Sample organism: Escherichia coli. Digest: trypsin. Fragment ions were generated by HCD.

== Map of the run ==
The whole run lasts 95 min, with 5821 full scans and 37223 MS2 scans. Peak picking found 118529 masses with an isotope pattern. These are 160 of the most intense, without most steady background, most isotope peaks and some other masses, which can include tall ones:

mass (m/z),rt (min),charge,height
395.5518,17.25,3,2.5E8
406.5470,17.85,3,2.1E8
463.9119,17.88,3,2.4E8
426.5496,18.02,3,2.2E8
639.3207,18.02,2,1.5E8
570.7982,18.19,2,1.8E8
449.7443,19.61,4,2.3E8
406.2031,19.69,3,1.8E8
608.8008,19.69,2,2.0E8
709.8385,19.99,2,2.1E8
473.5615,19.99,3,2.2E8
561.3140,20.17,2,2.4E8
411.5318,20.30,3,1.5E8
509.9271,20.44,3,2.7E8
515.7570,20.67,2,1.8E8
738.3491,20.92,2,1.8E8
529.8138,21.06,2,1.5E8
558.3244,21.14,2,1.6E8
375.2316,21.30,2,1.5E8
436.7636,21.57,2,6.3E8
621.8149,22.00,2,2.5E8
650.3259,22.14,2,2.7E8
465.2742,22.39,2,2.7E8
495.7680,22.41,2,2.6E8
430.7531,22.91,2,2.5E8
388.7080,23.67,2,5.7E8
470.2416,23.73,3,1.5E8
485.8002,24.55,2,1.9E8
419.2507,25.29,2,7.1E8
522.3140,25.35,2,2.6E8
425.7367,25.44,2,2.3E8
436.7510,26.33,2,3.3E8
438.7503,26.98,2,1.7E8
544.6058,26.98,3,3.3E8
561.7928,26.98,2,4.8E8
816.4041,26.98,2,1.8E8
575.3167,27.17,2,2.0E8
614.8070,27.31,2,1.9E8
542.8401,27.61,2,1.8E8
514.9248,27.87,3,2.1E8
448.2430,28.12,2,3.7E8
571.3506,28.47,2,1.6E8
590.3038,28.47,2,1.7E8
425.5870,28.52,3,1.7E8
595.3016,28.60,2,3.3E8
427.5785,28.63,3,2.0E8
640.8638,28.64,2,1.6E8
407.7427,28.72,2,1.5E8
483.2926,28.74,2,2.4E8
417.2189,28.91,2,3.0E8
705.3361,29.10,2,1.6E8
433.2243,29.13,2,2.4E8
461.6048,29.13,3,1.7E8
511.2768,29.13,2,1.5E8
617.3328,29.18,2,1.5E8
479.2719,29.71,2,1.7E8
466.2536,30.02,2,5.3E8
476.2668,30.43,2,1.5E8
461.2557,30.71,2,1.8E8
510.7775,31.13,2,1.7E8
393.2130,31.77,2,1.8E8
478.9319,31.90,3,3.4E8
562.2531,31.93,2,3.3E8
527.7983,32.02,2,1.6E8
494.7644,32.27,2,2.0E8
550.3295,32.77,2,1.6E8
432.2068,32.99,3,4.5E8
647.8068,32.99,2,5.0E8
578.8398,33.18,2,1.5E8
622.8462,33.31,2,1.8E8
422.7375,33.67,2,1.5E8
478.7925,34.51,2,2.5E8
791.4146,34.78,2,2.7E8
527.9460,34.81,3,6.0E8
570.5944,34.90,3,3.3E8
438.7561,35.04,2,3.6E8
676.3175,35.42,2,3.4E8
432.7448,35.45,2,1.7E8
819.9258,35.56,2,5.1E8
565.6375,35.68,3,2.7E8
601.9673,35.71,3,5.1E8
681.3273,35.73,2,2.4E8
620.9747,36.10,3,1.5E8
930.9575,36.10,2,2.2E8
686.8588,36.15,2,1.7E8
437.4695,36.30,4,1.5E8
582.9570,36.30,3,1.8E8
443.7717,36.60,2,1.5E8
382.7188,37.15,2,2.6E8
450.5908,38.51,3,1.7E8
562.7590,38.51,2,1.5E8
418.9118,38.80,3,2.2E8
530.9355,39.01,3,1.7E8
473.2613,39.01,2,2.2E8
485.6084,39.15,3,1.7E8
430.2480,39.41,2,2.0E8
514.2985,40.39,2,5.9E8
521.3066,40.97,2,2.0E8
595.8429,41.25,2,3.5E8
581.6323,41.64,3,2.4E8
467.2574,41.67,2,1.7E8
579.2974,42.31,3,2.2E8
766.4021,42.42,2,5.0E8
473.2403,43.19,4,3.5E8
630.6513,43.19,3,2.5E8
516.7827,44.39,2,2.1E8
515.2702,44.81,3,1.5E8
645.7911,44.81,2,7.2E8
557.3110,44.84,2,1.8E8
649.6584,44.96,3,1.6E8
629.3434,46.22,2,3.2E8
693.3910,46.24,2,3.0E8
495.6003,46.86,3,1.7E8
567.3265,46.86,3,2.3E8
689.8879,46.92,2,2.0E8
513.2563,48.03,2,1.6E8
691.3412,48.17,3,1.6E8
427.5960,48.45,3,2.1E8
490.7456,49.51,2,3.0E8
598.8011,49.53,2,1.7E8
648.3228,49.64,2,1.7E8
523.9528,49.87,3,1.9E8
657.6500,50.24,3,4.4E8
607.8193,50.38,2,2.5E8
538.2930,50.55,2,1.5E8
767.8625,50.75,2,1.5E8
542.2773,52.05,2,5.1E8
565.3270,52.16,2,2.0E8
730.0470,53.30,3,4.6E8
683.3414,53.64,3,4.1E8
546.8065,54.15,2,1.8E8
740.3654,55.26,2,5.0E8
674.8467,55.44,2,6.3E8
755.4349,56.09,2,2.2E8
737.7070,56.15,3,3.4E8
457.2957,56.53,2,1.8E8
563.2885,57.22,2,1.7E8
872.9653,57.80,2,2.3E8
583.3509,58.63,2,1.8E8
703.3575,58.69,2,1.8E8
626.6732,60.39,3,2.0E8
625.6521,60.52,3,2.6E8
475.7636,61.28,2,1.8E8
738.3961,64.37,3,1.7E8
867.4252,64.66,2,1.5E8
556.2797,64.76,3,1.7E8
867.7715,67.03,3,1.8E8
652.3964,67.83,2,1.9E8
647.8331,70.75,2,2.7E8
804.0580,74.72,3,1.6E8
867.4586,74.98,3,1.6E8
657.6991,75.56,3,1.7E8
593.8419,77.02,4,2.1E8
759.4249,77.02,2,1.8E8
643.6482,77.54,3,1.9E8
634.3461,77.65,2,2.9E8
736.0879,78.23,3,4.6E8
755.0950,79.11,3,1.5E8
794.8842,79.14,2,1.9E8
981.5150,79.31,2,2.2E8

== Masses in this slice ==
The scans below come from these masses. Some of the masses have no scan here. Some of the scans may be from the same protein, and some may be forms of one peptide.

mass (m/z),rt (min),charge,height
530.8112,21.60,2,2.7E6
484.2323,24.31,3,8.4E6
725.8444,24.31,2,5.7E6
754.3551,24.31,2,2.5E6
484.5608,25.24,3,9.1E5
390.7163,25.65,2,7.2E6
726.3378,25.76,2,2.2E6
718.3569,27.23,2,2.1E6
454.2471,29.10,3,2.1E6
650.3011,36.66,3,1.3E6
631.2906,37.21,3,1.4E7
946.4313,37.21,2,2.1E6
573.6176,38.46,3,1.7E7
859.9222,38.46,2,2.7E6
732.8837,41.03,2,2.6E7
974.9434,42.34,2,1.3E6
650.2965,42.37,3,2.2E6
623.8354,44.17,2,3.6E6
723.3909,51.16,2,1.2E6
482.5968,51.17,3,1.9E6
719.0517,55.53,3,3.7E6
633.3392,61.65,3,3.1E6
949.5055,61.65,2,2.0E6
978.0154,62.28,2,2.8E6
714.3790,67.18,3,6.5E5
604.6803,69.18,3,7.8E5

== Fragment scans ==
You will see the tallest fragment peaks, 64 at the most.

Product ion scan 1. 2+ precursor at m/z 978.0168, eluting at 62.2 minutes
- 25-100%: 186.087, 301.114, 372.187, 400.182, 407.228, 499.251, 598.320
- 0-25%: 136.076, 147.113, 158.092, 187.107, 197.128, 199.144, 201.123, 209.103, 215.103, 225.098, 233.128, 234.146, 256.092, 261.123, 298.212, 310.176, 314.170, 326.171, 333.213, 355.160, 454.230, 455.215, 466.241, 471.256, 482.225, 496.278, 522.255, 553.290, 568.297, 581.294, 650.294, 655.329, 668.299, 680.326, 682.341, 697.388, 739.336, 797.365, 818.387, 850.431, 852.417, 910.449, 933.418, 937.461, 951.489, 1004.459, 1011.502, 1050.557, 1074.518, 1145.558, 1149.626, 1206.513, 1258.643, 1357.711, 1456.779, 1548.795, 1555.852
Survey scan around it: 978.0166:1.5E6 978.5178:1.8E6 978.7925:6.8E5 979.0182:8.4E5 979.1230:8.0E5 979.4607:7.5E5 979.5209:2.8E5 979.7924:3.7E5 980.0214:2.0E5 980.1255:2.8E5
Possible sequences:
1. (cam)-GADVVVVLAHSGLSADPYK	likely, 75%
Protein: 2',3'-cyclic-nucleotide 2'-phosphodiesterase/3'-nucleotidase (cpdB, P08331), if the peptide is right
What each peak is: Y immonium 136.076, y1 147.113, a2 158.092, b2 186.087, internal-DV-CO 187.107, internal-VV 199.144, internal-LS 201.123, internal-AH 209.103, internal-DV 215.103, internal-HS 225.098, internal-PY-CO 233.128, internal-PY 261.123, internal-VVV 298.212, b3 301.114, y2 310.176, internal-DVV 314.170, a4 372.187, b4 400.182, y3 407.228, a5 471.256, b5 499.251, y4 522.255, b6 598.320, y6 680.326, b7 697.388, y8 850.431, y9 937.461, y10 1074.518, y11 1145.558, y12 1258.643, y13 1357.711, y14 1456.779, b16 1548.795, y15 1555.852

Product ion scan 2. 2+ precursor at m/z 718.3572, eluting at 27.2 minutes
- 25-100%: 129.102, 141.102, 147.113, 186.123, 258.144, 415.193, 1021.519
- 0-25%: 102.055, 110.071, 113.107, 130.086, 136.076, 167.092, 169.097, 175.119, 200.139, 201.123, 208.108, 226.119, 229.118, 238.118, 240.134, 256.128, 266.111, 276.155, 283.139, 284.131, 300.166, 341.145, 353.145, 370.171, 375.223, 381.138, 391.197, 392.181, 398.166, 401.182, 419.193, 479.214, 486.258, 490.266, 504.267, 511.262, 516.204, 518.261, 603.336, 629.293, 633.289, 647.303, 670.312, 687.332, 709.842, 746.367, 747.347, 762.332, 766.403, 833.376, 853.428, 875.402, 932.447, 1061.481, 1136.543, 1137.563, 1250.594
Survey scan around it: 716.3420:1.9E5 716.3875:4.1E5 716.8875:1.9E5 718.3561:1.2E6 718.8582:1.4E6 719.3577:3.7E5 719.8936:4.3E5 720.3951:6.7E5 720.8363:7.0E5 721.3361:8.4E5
Possible sequences:
1. (cam)-KNDPASYVEVEK	probable, 85%
2. K(cam)NDPASYVEVEK	unlikely, 5%
The peaks do not settle the modification site.
Protein: 2',3'-cyclic-nucleotide 2'-phosphodiesterase/3'-nucleotidase (cpdB, P08331)
What each peak is under the best match: E immonium 102.055, y1-H2O 129.102, y1-NH3 130.086, Y immonium 136.076, internal-PA-CO 141.102, y1 147.113, internal-PA 169.097, b1 186.123, internal-VE-CO 201.123, internal-VE 229.118, internal-PAS-H2O 238.118, internal-PAS 256.128, y2-H2O 258.144, y2 276.155, b2-NH3 283.139, b2 300.166, y3 375.223, internal-YVE 392.181, b3-NH3 398.166, b3 415.193, internal-PASY 419.193, internal-SYVE 479.214, y4-H2O 486.258, y4 504.267, y9++ 511.262, internal-PASYV 518.261, y5 603.336, internal-PASYVE 647.303, b6 670.312, parent-NH3++ 709.842, y6 766.403, b7 833.376, y7 853.428, b8 932.447, y9 1021.519, b9 1061.481, y10 1136.543, y11 1250.594

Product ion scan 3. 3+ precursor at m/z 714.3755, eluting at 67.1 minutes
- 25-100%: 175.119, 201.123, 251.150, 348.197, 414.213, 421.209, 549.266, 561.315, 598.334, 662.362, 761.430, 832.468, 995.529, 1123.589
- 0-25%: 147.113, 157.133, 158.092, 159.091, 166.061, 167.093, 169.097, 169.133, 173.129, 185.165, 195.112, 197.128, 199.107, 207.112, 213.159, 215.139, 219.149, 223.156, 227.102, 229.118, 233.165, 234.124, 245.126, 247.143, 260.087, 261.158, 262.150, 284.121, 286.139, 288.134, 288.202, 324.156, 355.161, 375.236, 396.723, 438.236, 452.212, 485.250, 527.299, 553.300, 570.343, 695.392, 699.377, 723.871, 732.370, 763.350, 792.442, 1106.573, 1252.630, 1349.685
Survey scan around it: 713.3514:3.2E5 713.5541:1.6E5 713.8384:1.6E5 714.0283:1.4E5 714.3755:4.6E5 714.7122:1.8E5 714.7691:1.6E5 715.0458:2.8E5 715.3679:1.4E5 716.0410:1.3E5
Possible sequences:
1. LHYLAPPPEQYAVTWLSR	confident, 99%
Protein: DNA polymerase III subunit delta' (holB, P28631)
What each peak is: y1-NH3 158.092, W immonium 159.091, internal-AP 169.097, internal-VT-CO 173.129, y1 175.119, internal-PP 195.112, internal-PE-CO 199.107, internal-VT 201.123, a2 223.156, internal-PE 227.102, y2-NH3 245.126, b2 251.150, y2 262.150, internal-TW 288.134, internal-PPE 324.156, b6++ 348.197, internal-PEQ 355.161, y3 375.236, b7++ 396.723, b3 414.213, internal-PPPE 421.209, internal-PPEQ 452.212, internal-HYLA 485.250, b4 527.299, internal-PPPEQ 549.266, y4 561.315, a5 570.343, b5 598.334, y5 662.362, b6 695.392, y12++ 723.871, y6 761.430, b7 792.442, y7 832.468, y8 995.529, y9 1123.589, y10 1252.630, y11 1349.685

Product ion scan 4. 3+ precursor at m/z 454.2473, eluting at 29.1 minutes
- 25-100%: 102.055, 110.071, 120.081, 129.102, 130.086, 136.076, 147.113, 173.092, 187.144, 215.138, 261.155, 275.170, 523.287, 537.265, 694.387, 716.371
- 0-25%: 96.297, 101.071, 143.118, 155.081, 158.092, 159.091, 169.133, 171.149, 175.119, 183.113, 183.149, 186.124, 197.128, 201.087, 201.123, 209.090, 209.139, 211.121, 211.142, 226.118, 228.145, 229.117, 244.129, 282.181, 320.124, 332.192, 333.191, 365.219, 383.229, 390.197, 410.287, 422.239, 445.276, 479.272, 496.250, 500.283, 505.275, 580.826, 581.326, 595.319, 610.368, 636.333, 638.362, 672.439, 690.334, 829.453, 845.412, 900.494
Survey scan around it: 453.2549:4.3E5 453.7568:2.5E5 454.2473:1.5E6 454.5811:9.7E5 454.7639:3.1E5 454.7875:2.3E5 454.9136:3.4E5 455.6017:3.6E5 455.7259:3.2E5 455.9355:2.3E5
Possible sequences:
1. AEARPIYDIANK	confident, 99%
Protein: 2',3'-cyclic-nucleotide 2'-phosphodiesterase/3'-nucleotidase (cpdB, P08331)
What each peak is: E immonium 102.055, y1-H2O 129.102, y1-NH3 130.086, Y immonium 136.076, y1 147.113, a2 173.092, b2 201.087, a3 244.129, y2 261.155, y3 332.192, y4 445.276, y10++ 580.826, y10++ isotope 581.326, a6 610.368, y11-H2O++ 636.333, b6 638.362

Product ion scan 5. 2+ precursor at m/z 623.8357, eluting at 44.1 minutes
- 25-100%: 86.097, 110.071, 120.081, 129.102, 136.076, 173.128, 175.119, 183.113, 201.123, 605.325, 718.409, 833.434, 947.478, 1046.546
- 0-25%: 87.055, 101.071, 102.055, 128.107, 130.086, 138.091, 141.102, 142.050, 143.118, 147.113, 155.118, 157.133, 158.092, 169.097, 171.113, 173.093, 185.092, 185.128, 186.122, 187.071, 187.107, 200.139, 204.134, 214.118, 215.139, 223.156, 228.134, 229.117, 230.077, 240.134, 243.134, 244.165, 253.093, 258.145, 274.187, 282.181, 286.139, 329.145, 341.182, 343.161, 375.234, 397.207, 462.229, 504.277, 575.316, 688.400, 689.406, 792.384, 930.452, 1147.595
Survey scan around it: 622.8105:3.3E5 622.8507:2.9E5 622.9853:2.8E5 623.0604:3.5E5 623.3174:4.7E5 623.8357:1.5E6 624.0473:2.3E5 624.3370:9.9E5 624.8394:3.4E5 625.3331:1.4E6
Possible sequences:
1. VTVNDITETVR	confident, 99%
Protein: 2',3'-cyclic-nucleotide 2'-phosphodiesterase/3'-nucleotidase (cpdB, P08331)
What each peak is: L/I immonium 86.097, N immonium 87.055, E immonium 102.055, y1-NH3 158.092, a2 173.128, y1 175.119, b2-H2O 183.113, internal-VN-CO 186.122, b2 201.123, internal-VN 214.118, internal-IT 215.139, internal-DI 229.117, internal-ND 230.077, y2 274.187, b3-H2O 282.181, internal-VND 329.145, internal-NDI 343.161, y3 375.234, b4-NH3 397.207, y4 504.277, y5 605.325, y6 718.409, y7 833.434, y8-NH3 930.452, y8 947.478, y9 1046.546, y10 1147.595

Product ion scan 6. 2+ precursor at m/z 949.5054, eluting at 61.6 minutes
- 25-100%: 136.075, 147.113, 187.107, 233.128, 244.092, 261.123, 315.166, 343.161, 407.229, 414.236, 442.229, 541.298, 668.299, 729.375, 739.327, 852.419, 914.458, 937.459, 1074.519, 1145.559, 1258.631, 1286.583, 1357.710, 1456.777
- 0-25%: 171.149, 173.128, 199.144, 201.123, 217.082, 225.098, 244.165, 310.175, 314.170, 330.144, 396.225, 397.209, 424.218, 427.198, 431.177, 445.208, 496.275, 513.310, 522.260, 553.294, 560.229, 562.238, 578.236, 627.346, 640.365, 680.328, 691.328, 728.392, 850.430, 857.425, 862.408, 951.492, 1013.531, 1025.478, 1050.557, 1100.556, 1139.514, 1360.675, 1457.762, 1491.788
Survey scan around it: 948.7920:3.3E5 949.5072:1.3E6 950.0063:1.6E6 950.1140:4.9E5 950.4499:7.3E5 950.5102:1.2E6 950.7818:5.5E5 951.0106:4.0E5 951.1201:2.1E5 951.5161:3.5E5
Possible sequences:
1. GADVVVVLAHSGLSADPYK	confident, 99%
Protein: 2',3'-cyclic-nucleotide 2'-phosphodiesterase/3'-nucleotidase (cpdB, P08331)
What each peak is: Y immonium 136.075, y1 147.113, internal-VV-CO 171.149, internal-LS-CO 173.128, internal-VV 199.144, internal-LS 201.123, internal-HS 225.098, internal-PY-CO 233.128, b3 244.092, internal-PY 261.123, y2 310.175, internal-DVV 314.170, a4 315.166, b4 343.161, y3 407.229, a5 414.236, b5-H2O 424.218, b5 442.229, y4 522.260, b6 541.298, b7 640.365, y6 680.328, y8 850.430, y9 937.459, y10 1074.519, y11 1145.559, y12 1258.631, y13 1357.710, y14 1456.777, b16 1491.788

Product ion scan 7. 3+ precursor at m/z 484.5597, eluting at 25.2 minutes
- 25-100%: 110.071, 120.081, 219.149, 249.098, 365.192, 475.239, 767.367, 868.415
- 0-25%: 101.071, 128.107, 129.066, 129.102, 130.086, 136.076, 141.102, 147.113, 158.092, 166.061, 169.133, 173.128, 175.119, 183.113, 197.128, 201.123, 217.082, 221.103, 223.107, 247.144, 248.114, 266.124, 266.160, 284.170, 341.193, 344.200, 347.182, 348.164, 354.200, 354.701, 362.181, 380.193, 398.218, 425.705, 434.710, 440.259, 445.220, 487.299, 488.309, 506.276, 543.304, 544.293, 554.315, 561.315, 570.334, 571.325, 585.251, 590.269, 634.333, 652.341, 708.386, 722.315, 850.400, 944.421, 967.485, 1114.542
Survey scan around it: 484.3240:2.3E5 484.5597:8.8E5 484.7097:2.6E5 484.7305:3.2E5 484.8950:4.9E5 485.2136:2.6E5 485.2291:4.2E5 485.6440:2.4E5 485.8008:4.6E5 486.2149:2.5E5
Possible sequences:
1. AGEIHPAADN(deam)NWR	possible, 60%
Protein: 2',3'-cyclic-nucleotide 2'-phosphodiesterase/3'-nucleotidase (cpdB, P08331), if the peptide is right
What each peak is: a2 101.071, H immonium 110.071, b2 129.066, y1-NH3 158.092, y1 175.119, internal-EIH-H2O 362.181, internal-EIH 380.193, y3 475.239, y4 590.269, y8 944.421

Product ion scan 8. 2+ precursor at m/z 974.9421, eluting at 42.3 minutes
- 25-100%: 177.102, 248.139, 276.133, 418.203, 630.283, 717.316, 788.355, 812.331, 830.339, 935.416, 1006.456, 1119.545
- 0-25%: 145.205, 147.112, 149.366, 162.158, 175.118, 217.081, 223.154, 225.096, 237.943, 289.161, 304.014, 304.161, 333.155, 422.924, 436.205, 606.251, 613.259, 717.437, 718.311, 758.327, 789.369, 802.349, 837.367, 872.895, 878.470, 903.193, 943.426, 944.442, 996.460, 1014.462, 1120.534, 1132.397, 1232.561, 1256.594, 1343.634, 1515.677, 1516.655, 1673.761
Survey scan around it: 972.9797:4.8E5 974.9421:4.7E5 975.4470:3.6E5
Possible sequences:
1. (cam)-FAGTGDSHIAFASPDENR	probable, 85%
Protein: 2',3'-cyclic-nucleotide 2'-phosphodiesterase/3'-nucleotidase (cpdB, P08331)
What each peak is: y1 175.118, a1 177.102, internal-SH 225.096, a2 248.139, b2 276.133, y2 289.161, b3 333.155, y3 418.203, b6 606.251, y5-NH3 613.259, y5 630.283, y6 717.316, y7 788.355, a8 802.349, b8-H2O 812.331, b8 830.339, y16++ 837.367, y17++ 872.895, y8 935.416, b9 943.426, b10-H2O 996.460, y9 1006.456, b10 1014.462, y10 1119.545, b12 1232.561, y11 1256.594, y12 1343.634, y14 1515.677, y16 1673.761

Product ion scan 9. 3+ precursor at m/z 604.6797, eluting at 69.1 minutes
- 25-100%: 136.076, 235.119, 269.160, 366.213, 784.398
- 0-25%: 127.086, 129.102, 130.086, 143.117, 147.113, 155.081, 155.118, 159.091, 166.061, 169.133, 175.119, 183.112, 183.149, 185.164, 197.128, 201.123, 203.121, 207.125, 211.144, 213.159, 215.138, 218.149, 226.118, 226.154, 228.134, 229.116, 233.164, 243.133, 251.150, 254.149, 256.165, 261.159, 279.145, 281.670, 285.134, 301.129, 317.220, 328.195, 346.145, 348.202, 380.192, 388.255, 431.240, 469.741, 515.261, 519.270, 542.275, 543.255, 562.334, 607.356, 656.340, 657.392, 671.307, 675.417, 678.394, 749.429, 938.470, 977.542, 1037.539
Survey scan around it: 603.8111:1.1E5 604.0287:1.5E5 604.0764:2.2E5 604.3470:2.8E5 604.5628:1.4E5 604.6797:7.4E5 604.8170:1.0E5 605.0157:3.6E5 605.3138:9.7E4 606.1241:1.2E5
Possible sequences:
1. IEHYLQPGVVLPVPHL with an M+1 precursor	confident, 99%
Protein: DNA polymerase III subunit delta' (holB, P28631)
What each peak is: internal-PG-CO 127.086, Y immonium 136.076, internal-PG 155.081, internal-PV-CO 169.133, internal-LP-CO 183.149, internal-VL-CO 185.164, internal-PV 197.128, internal-PH-CO 207.125, internal-LP 211.144, internal-VL 213.159, a2 215.138, internal-QP 226.118, internal-PH 235.119, b2 243.133, y2-H2O 251.150, internal-PGV 254.149, internal-GVV 256.165, y2 269.160, y5++ 281.670, internal-HY 301.129, y3-H2O 348.202, y3 366.213, b3 380.192, internal-PVPH 431.240, b8++ 469.741, a4 515.261, b9++ 519.270, b4 543.255, y5 562.334, b5 656.340, y6 675.417, b6 784.398, b8 938.470, b9 1037.539

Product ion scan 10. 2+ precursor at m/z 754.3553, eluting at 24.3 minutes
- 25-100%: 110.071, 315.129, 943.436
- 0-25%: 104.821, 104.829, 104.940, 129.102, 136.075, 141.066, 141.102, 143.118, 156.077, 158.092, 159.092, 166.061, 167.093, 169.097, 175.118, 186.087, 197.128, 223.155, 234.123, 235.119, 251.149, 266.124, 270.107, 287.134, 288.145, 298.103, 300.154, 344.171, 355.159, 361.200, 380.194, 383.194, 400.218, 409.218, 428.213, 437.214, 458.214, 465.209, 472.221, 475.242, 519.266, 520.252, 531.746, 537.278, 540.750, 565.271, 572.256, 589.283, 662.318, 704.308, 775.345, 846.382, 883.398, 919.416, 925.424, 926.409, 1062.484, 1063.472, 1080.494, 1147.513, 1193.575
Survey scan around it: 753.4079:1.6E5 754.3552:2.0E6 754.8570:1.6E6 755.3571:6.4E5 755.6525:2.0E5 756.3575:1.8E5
Possible sequences:
1. (cam)-AGEIHPAADNNWR	likely, 75%
Protein: 2',3'-cyclic-nucleotide 2'-phosphodiesterase/3'-nucleotidase (cpdB, P08331), if the peptide is right
What each peak is: H immonium 110.071, internal-PA-CO 141.102, a2 158.092, W immonium 159.092, internal-PA 169.097, y1 175.118, b2 186.087, internal-IH-CO 223.155, internal-HP 235.119, internal-IH 251.149, a3 287.134, internal-GEI 300.154, b3 315.129, y2-NH3 344.171, internal-PAAD 355.159, y2 361.200, internal-EIH 380.194, a4 400.218, b4 428.213, internal-GEIH 437.214, y3-NH3 458.214, y8++ 472.221, y3 475.242, y9-H2O++ 531.746, a5 537.278, y9++ 540.750, b5 565.271, y4-NH3 572.256, y4 589.283, b6 662.318, y5 704.308, y6 775.345, y7 846.382, b9 919.416, y8-H2O 925.424, y8-NH3 926.409, y8 943.436, y9-H2O 1062.484, y9-NH3 1063.472, y9 1080.494, b11 1147.513, y10 1193.575

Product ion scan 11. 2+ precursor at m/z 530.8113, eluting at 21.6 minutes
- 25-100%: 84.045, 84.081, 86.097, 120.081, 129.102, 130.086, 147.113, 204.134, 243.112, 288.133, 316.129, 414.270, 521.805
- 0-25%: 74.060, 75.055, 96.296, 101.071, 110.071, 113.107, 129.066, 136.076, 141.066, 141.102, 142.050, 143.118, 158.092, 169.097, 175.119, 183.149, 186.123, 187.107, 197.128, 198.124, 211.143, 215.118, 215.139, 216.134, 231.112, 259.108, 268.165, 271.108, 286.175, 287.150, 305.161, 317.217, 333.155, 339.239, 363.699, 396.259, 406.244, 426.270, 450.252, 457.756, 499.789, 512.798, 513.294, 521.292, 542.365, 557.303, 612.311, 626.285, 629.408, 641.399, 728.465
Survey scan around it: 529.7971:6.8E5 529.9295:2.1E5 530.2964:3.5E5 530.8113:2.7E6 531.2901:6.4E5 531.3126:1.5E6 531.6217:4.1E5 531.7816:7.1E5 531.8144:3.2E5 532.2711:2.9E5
Possible sequences:
1. (cam)-QFVSKPIGK	possible, 55%
Protein: 2',3'-cyclic-nucleotide 2'-phosphodiesterase/3'-nucleotidase (cpdB, P08331), if the peptide is right
What each peak is: Q-NH3 immonium 84.045, K-NH3 immonium 84.081, L/I immonium 86.097, Q immonium 101.071, F immonium 120.081, y1-H2O 129.102, y1-NH3 130.086, y1 147.113, a1 158.092, internal-PI-CO 183.149, y2-H2O 186.123, y2-NH3 187.107, internal-SK-H2O 198.124, y2 204.134, internal-PI 211.143, internal-SK 216.134, internal-PIG 268.165, a2 305.161, b2-NH3 316.129, y3 317.217, b2 333.155, internal-KPI 339.239, b6-H2O++ 363.699, y4-H2O 396.259, y4 414.270, internal-SKPI 426.270, b8++ 457.756, parent-H2O++ 521.805, y5 542.365, y7 728.465

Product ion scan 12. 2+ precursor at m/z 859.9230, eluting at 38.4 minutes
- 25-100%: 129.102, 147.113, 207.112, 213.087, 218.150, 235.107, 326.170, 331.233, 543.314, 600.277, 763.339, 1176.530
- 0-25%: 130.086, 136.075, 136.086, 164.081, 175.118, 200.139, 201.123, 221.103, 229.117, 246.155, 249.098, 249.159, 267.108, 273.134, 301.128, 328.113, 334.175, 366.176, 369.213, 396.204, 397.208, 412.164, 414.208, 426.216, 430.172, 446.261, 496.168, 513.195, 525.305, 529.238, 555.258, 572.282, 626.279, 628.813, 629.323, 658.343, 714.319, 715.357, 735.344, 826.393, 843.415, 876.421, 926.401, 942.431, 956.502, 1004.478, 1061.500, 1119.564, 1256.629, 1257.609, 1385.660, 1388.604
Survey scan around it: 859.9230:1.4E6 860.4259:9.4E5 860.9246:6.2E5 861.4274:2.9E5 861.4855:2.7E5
Possible sequences:
1. AYVEHYIQGDPDLAK	confident, 99%
Protein: 2',3'-cyclic-nucleotide 2'-phosphodiesterase/3'-nucleotidase (cpdB, P08331)
What each peak is: y1-H2O 129.102, y1-NH3 130.086, Y immonium 136.075, y1 147.113, y2-H2O 200.139, y2-NH3 201.123, a2 207.112, internal-DP 213.087, y2 218.150, internal-VE 229.117, b2 235.107, internal-EH-H2O 249.098, internal-EH 267.108, internal-HY-CO 273.134, internal-HY 301.128, internal-PDL 326.170, internal-DPD 328.113, y3 331.233, b3 334.175, internal-VEH 366.176, internal-PDLA 397.208, internal-EHY-H2O 412.164, internal-EHY 430.172, y4 446.261, y5-H2O 525.305, internal-YVEH 529.238, y5 543.314, a5 572.282, b5 600.277, y11++ 628.813, y6 658.343, y7 715.357, a6 735.344, b6 763.339, y8-NH3 826.393, y8 843.415, b7 876.421, y9 956.502, b8 1004.478, b9 1061.500, y10 1119.564, b10 1176.530, y11 1256.629, y12 1385.660, b12 1388.604

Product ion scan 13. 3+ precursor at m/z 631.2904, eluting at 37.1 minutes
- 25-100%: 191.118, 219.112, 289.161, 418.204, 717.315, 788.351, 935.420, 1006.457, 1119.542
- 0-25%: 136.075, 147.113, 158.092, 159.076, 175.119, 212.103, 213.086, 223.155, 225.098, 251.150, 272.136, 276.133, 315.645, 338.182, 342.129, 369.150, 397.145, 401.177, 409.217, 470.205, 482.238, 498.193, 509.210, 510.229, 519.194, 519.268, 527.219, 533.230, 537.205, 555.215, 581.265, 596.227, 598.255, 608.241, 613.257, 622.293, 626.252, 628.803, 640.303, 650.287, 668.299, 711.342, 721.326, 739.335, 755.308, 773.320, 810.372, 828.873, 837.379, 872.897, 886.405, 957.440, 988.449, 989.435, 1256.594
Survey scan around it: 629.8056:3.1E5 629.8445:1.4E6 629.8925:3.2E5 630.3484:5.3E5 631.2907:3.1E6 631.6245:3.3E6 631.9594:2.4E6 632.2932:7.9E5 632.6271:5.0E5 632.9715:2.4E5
Compared with scan 8, this peptide measures about 57.02 Da lighter. Shared peaks include that scan's y6, y7, y8, y9, y10, y11, y16++ and y17++. Shifted by that mass: scan 8's b2 to 219.112, b3 to 276.133, b8 to 773.320, b9 to 886.405, b10 to 957.440.
Possible sequences:
1. FAGTGDSHIAFASPDENR	confident, 99%
Protein: 2',3'-cyclic-nucleotide 2'-phosphodiesterase/3'-nucleotidase (cpdB, P08331)
What each peak is: y1-NH3 158.092, internal-GT 159.076, y1 175.119, a2 191.118, internal-PD 213.086, b2 219.112, internal-HI-CO 223.155, internal-SH 225.098, internal-HI 251.150, y2-NH3 272.136, b3 276.133, y2 289.161, y5++ 315.645, internal-SHI 338.182, internal-PDE 342.129, internal-GDSH 397.145, y3-NH3 401.177, internal-SHIA 409.217, y3 418.204, y4 533.230, y5-NH3 613.257, y11++ 628.803, y6 717.315, y13-NH3++ 721.326, b8-H2O 755.308, b8 773.320, y7 788.351, y16++ 837.379, y17++ 872.897, b9 886.405, y8 935.420, b10 957.440, y9-H2O 988.449, y9-NH3 989.435, y9 1006.457, y10 1119.542, y11 1256.594

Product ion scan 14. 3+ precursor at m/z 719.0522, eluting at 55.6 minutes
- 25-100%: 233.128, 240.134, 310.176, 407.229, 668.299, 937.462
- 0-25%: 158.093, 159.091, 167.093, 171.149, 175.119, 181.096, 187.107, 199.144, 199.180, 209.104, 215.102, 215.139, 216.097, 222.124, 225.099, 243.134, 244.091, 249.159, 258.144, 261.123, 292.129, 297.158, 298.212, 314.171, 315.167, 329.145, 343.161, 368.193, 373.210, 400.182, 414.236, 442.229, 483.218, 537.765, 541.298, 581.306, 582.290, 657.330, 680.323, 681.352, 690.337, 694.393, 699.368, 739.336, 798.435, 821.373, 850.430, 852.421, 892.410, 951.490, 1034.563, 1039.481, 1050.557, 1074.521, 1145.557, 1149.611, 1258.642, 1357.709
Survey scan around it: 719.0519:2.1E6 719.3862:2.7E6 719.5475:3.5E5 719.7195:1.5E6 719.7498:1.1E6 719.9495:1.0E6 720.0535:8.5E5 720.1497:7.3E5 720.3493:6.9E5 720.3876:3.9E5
Relative to scan 6, this peptide measures about 257.14 Da heavier. Shared peaks include that scan's y3, y6, y8, y9, y10, y11, y12 and y13. Moved by the same mass: scan 6's b5 to 699.368 (b7 here), b6 to 798.435 (b8 here).
Possible sequences:
1. EKGADVVVVLAHSGLSADPYK	confident, 99%
Protein: 2',3'-cyclic-nucleotide 2'-phosphodiesterase/3'-nucleotidase (cpdB, P08331)
What each peak is: internal-VV-CO 171.149, internal-DV-CO 187.107, internal-VV 199.144, internal-AH 209.104, internal-DV 215.102, internal-HS 225.099, internal-PY-CO 233.128, b2-H2O 240.134, internal-GAD 244.091, b2 258.144, internal-PY 261.123, b3-H2O 297.158, internal-VVV 298.212, y2 310.176, internal-DVV 314.171, b3 315.167, internal-GADV 343.161, b4-H2O 368.193, y3 407.229, b5-H2O 483.218, y10++ 537.765, b6-H2O 582.290, y6 680.323, b7-H2O 681.352, b7 699.368, b8 798.435, y8 850.430, y9 937.462, y10 1074.521, y11 1145.557, y12 1258.642, y13 1357.709

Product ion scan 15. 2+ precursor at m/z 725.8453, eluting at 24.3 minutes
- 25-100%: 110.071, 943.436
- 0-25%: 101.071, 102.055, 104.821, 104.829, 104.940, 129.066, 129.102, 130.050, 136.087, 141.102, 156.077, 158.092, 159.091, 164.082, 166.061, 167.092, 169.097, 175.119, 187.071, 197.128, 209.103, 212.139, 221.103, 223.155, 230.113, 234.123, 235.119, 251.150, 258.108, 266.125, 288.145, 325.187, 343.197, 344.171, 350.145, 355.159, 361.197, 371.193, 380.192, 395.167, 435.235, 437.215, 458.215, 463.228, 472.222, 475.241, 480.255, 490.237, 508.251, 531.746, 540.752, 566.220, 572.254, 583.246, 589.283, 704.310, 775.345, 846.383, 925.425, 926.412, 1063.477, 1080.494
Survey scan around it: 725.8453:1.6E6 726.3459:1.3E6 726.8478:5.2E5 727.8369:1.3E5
Possible sequences:
1. AGEIHPAADNNWR	confident, 99%
Protein: 2',3'-cyclic-nucleotide 2'-phosphodiesterase/3'-nucleotidase (cpdB, P08331)
What each peak is: a2 101.071, E immonium 102.055, H immonium 110.071, b2 129.066, internal-PA-CO 141.102, y1-NH3 158.092, W immonium 159.091, internal-PA 169.097, y1 175.119, internal-GE 187.071, internal-IH-CO 223.155, a3 230.113, internal-HP 235.119, internal-IH 251.150, b3 258.108, a4 343.197, y2-NH3 344.171, internal-PAAD 355.159, y2 361.197, b4 371.193, internal-EIH 380.192, internal-GEIH 437.215, y3-NH3 458.215, y8++ 472.222, y3 475.241, a5 480.255, b5-H2O 490.237, b5 508.251, y9-H2O++ 531.746, y9++ 540.752, y4-NH3 572.254, internal-PAADNN 583.246, y4 589.283, y5 704.310, y6 775.345, y7 846.383, y8-H2O 925.425, y8-NH3 926.412, y8 943.436, y9-NH3 1063.477, y9 1080.494

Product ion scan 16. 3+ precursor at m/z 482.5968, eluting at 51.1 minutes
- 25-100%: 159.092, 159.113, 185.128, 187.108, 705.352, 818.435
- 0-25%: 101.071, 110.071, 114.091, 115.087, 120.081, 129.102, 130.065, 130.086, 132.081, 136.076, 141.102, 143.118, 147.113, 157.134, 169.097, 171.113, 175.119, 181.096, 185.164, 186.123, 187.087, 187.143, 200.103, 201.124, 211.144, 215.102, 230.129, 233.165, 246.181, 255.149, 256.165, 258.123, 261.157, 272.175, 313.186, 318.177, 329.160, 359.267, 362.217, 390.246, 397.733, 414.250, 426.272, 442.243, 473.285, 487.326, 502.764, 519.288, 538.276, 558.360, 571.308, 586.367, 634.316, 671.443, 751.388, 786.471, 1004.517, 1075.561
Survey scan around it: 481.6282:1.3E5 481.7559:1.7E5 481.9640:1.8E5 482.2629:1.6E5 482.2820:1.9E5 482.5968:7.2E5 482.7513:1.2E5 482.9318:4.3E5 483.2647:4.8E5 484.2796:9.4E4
Possible sequences:
1. SVLAAWIADESKR	confident, 99%
Protein: 2',3'-cyclic-nucleotide 2'-phosphodiesterase/3'-nucleotidase (cpdB, P08331)
What each peak is: internal-LA-CO 157.134, W immonium 159.092, a2 159.113, b2-H2O 169.097, y1 175.119, internal-LA 185.128, b2 187.108, internal-AW-CO 230.129, internal-LAA 256.165, internal-AW 258.123, internal-AAW 329.160, y3 390.246, internal-LAAW 442.243, y8++ 502.764, y4 519.288, y9++ 538.276, y5 634.316, y6 705.352, y7 818.435, y8 1004.517, y9 1075.561

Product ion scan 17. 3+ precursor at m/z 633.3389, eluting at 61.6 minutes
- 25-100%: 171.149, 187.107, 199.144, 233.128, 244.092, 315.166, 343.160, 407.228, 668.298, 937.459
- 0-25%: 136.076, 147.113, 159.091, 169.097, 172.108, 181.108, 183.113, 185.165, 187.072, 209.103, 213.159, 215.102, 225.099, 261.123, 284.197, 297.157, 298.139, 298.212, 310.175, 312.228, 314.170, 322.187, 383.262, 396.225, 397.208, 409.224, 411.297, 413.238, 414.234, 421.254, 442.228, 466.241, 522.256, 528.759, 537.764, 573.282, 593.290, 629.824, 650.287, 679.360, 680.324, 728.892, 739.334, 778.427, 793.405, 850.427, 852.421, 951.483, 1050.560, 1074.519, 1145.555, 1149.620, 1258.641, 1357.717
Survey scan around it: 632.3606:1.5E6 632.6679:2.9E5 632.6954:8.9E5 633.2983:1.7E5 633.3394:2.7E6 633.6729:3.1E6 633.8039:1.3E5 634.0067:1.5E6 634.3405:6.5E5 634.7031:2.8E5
Same neutral mass as scan 6, in a different charge state and at about the same time. The peaks in common include that scan's y4, y6, y8, y9, y10, y11, y12 and y13.
Possible sequences:
1. GADVVVVLAHSGLSADPYK	confident, 99%
Protein: 2',3'-cyclic-nucleotide 2'-phosphodiesterase/3'-nucleotidase (cpdB, P08331)
What each peak is: Y immonium 136.076, y1 147.113, internal-VV-CO 171.149, internal-AH-CO 181.108, internal-VL-CO 185.165, internal-AD 187.072, internal-DV-CO 187.107, internal-VV 199.144, internal-AH 209.103, internal-VL 213.159, internal-DV 215.102, internal-HS 225.099, internal-PY-CO 233.128, b3 244.092, internal-PY 261.123, internal-VLA 284.197, internal-VVV 298.212, y2 310.175, internal-VVL 312.228, internal-DVV 314.170, a4 315.166, internal-LAH 322.187, b4 343.160, internal-VVLA 383.262, y7++ 397.208, y3 407.228, internal-VVVL 411.297, internal-DVVV 413.238, a5 414.234, internal-VLAH 421.254, b5 442.228, y4 522.256, y10-H2O++ 528.759, y10++ 537.764, y11++ 573.282, y5 593.290, y12++ 629.824, y13++ 679.360, y6 680.324, y14++ 728.892, y15++ 778.427, y7 793.405, y8 850.427, y9 937.459, y10 1074.519, y11 1145.555, y12 1258.641, y13 1357.717

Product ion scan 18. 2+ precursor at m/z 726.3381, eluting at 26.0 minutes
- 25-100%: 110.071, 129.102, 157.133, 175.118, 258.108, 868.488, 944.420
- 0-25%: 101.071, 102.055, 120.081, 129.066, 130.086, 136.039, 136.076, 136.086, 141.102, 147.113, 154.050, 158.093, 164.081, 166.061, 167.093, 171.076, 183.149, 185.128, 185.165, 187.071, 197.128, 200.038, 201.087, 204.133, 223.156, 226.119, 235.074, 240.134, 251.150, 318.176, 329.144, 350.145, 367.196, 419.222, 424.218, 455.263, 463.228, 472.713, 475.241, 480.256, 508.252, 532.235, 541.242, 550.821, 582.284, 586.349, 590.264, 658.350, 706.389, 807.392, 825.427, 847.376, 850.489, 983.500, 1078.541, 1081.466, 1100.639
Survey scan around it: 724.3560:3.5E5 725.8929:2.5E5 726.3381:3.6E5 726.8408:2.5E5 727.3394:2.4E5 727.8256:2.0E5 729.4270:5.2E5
Relative to scan 15, this peptide measures about 0.99 Da heavier. Recurring here: scan 15's b2, b3, b5, y1 and y3. Shifted by that mass, divided by the ion's charge: that scan's y4 to 590.264, y7 to 847.376, y8 to 944.420, y8++ to 472.713, y9 to 1081.466.
Possible sequences:
1. AGEIHPAADN(deam)NWR	confident, 98%
Protein: 2',3'-cyclic-nucleotide 2'-phosphodiesterase/3'-nucleotidase (cpdB, P08331)
What each peak is: a2 101.071, E immonium 102.055, H immonium 110.071, b2 129.066, y1-NH3 158.093, y1 175.118, internal-PAA 240.134, b3 258.108, y8++ 472.713, y3 475.241, a5 480.256, b5 508.252, y9-H2O++ 532.235, y9++ 541.242, y4 590.264, y7 847.376, y8 944.420, y9 1081.466

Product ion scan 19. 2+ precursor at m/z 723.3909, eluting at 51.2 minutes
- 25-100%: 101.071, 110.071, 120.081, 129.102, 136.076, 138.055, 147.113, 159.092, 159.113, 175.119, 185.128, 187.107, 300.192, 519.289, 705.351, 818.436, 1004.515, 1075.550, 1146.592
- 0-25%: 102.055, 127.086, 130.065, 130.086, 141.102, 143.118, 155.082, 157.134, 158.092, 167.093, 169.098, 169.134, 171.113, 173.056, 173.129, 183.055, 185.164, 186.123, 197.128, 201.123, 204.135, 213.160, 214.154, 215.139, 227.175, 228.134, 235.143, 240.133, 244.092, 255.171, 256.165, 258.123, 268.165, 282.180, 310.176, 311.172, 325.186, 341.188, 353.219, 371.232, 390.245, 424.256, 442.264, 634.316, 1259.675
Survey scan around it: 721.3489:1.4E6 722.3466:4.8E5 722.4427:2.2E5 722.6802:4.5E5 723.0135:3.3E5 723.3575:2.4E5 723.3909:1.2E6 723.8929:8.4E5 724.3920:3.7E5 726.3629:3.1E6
The same neutral mass as scan 16, at another charge and at about the same time. The peaks in common include that scan's y1, y3, y4, y5, y6, y7, y8 and y9.
Possible sequences:
1. SVLAAWIADESKR	confident, 99%
Protein: 2',3'-cyclic-nucleotide 2'-phosphodiesterase/3'-nucleotidase (cpdB, P08331)
What each peak is: E immonium 102.055, internal-LA-CO 157.134, y1-NH3 158.092, W immonium 159.092, a2 159.113, b2-H2O 169.098, y1 175.119, internal-LA 185.128, internal-VL-CO 185.164, b2 187.107, internal-VL 213.160, internal-LAA 256.165, internal-AW 258.123, b3-H2O 282.180, b3 300.192, b4-H2O 353.219, b4 371.232, y3 390.245, b5-H2O 424.256, b5 442.264, y4 519.289, y5 634.316, y6 705.351, y7 818.436, y8 1004.515, y9 1075.550, y10 1146.592, y11 1259.675

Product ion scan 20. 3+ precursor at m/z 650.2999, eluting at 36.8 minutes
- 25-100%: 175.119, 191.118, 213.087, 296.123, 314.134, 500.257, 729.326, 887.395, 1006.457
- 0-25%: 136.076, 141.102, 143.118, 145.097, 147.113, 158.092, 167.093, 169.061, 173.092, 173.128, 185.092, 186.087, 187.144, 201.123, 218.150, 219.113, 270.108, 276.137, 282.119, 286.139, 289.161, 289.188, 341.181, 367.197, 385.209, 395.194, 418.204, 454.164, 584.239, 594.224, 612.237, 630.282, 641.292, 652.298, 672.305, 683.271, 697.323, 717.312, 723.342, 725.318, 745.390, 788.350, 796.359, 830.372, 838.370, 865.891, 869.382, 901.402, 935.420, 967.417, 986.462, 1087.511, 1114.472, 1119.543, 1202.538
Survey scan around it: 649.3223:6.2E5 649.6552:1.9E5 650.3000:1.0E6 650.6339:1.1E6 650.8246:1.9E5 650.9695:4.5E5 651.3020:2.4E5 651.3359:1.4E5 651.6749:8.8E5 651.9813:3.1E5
The same neutral mass as scan 8, in a different charge state, but 6 min earlier. A modification may sit on another residue here, which would move the fragments between the two sites. Recurring here: that scan's y2, y3, y5, y6, y7, y8, y9 and y10.
Possible sequences:
1. FAGTGDSH(cam)IAFASPDENR	possible, 60%
2. FAGTGD(cam)SHIAFASPDENR	unlikely, 10%
The peaks do not settle the modification site.
Protein: 2',3'-cyclic-nucleotide 2'-phosphodiesterase/3'-nucleotidase (cpdB, P08331), if the peptide is right
What each peak is under the best match: y1-NH3 158.092, y1 175.119, a2 191.118, b2 219.113, b3 276.137, y2 289.161, y3 418.204, internal-GDSH(cam) 454.164, y5 630.282, y6 717.312, y7 788.350, y16++ 865.891, y17++ 901.402, y8 935.420, y9 1006.457, y10 1119.543

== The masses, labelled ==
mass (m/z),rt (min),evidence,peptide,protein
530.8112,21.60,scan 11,(cam)-QFVSKPIGK (uncertain),"cpdB, if the peptide is right"
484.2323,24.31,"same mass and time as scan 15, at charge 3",AGEIHPAADNNWR,cpdB
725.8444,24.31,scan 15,AGEIHPAADNNWR,cpdB
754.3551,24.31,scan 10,(cam)-AGEIHPAADNNWR (uncertain),"cpdB, if the peptide is right"
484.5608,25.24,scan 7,AGEIHPAADN(deam)NWR (uncertain),"cpdB, if the peptide is right"
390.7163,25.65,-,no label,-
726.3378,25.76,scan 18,AGEIHPAADN(deam)NWR,cpdB
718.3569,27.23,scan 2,(cam)-KNDPASYVEVEK (site uncertain),cpdB
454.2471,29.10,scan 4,AEARPIYDIANK,cpdB
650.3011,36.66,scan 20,FAGTGDSH(cam)IAFASPDENR (uncertain),"cpdB, if the peptide is right"
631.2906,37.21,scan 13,FAGTGDSHIAFASPDENR,cpdB
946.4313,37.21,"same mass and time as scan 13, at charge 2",FAGTGDSHIAFASPDENR,cpdB
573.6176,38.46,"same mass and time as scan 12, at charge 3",AYVEHYIQGDPDLAK,cpdB
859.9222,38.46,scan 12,AYVEHYIQGDPDLAK,cpdB
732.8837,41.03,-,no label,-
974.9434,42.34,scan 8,(cam)-FAGTGDSHIAFASPDENR,cpdB
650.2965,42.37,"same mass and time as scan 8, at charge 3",(cam)-FAGTGDSHIAFASPDENR,cpdB
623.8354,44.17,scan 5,VTVNDITETVR,cpdB
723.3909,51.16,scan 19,SVLAAWIADESKR,cpdB
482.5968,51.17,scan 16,SVLAAWIADESKR,cpdB
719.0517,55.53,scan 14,EKGADVVVVLAHSGLSADPYK,cpdB
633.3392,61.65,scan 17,GADVVVVLAHSGLSADPYK,cpdB
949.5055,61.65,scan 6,GADVVVVLAHSGLSADPYK,cpdB
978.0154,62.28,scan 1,(cam)-GADVVVVLAHSGLSADPYK (uncertain),"cpdB, if the peptide is right"
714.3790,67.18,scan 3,LHYLAPPPEQYAVTWLSR,holB
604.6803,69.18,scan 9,IEHYLQPGVVLPVPHL with an M+1 precursor,holB

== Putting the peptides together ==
- Scans 2, 4, 5, 6, 8, 12, 13, 14, 15, 16, 17, 18 and 19: 9 peptides of 2',3'-cyclic-nucleotide 2'-phosphodiesterase/3'-nucleotidase (cpdB, P08331). These scans cover residues 196-206, 214-234, 316-327, 385-399, 415-426 and 551-594 of its 647 residues. Scans 1, 7, 10, 11 and 20 may belong here too.
- Scans 3 and 9: 2 peptides of DNA polymerase III subunit delta' (holB, P28631). These scans cover residues 161-178 and 319-334 of its 334 residues.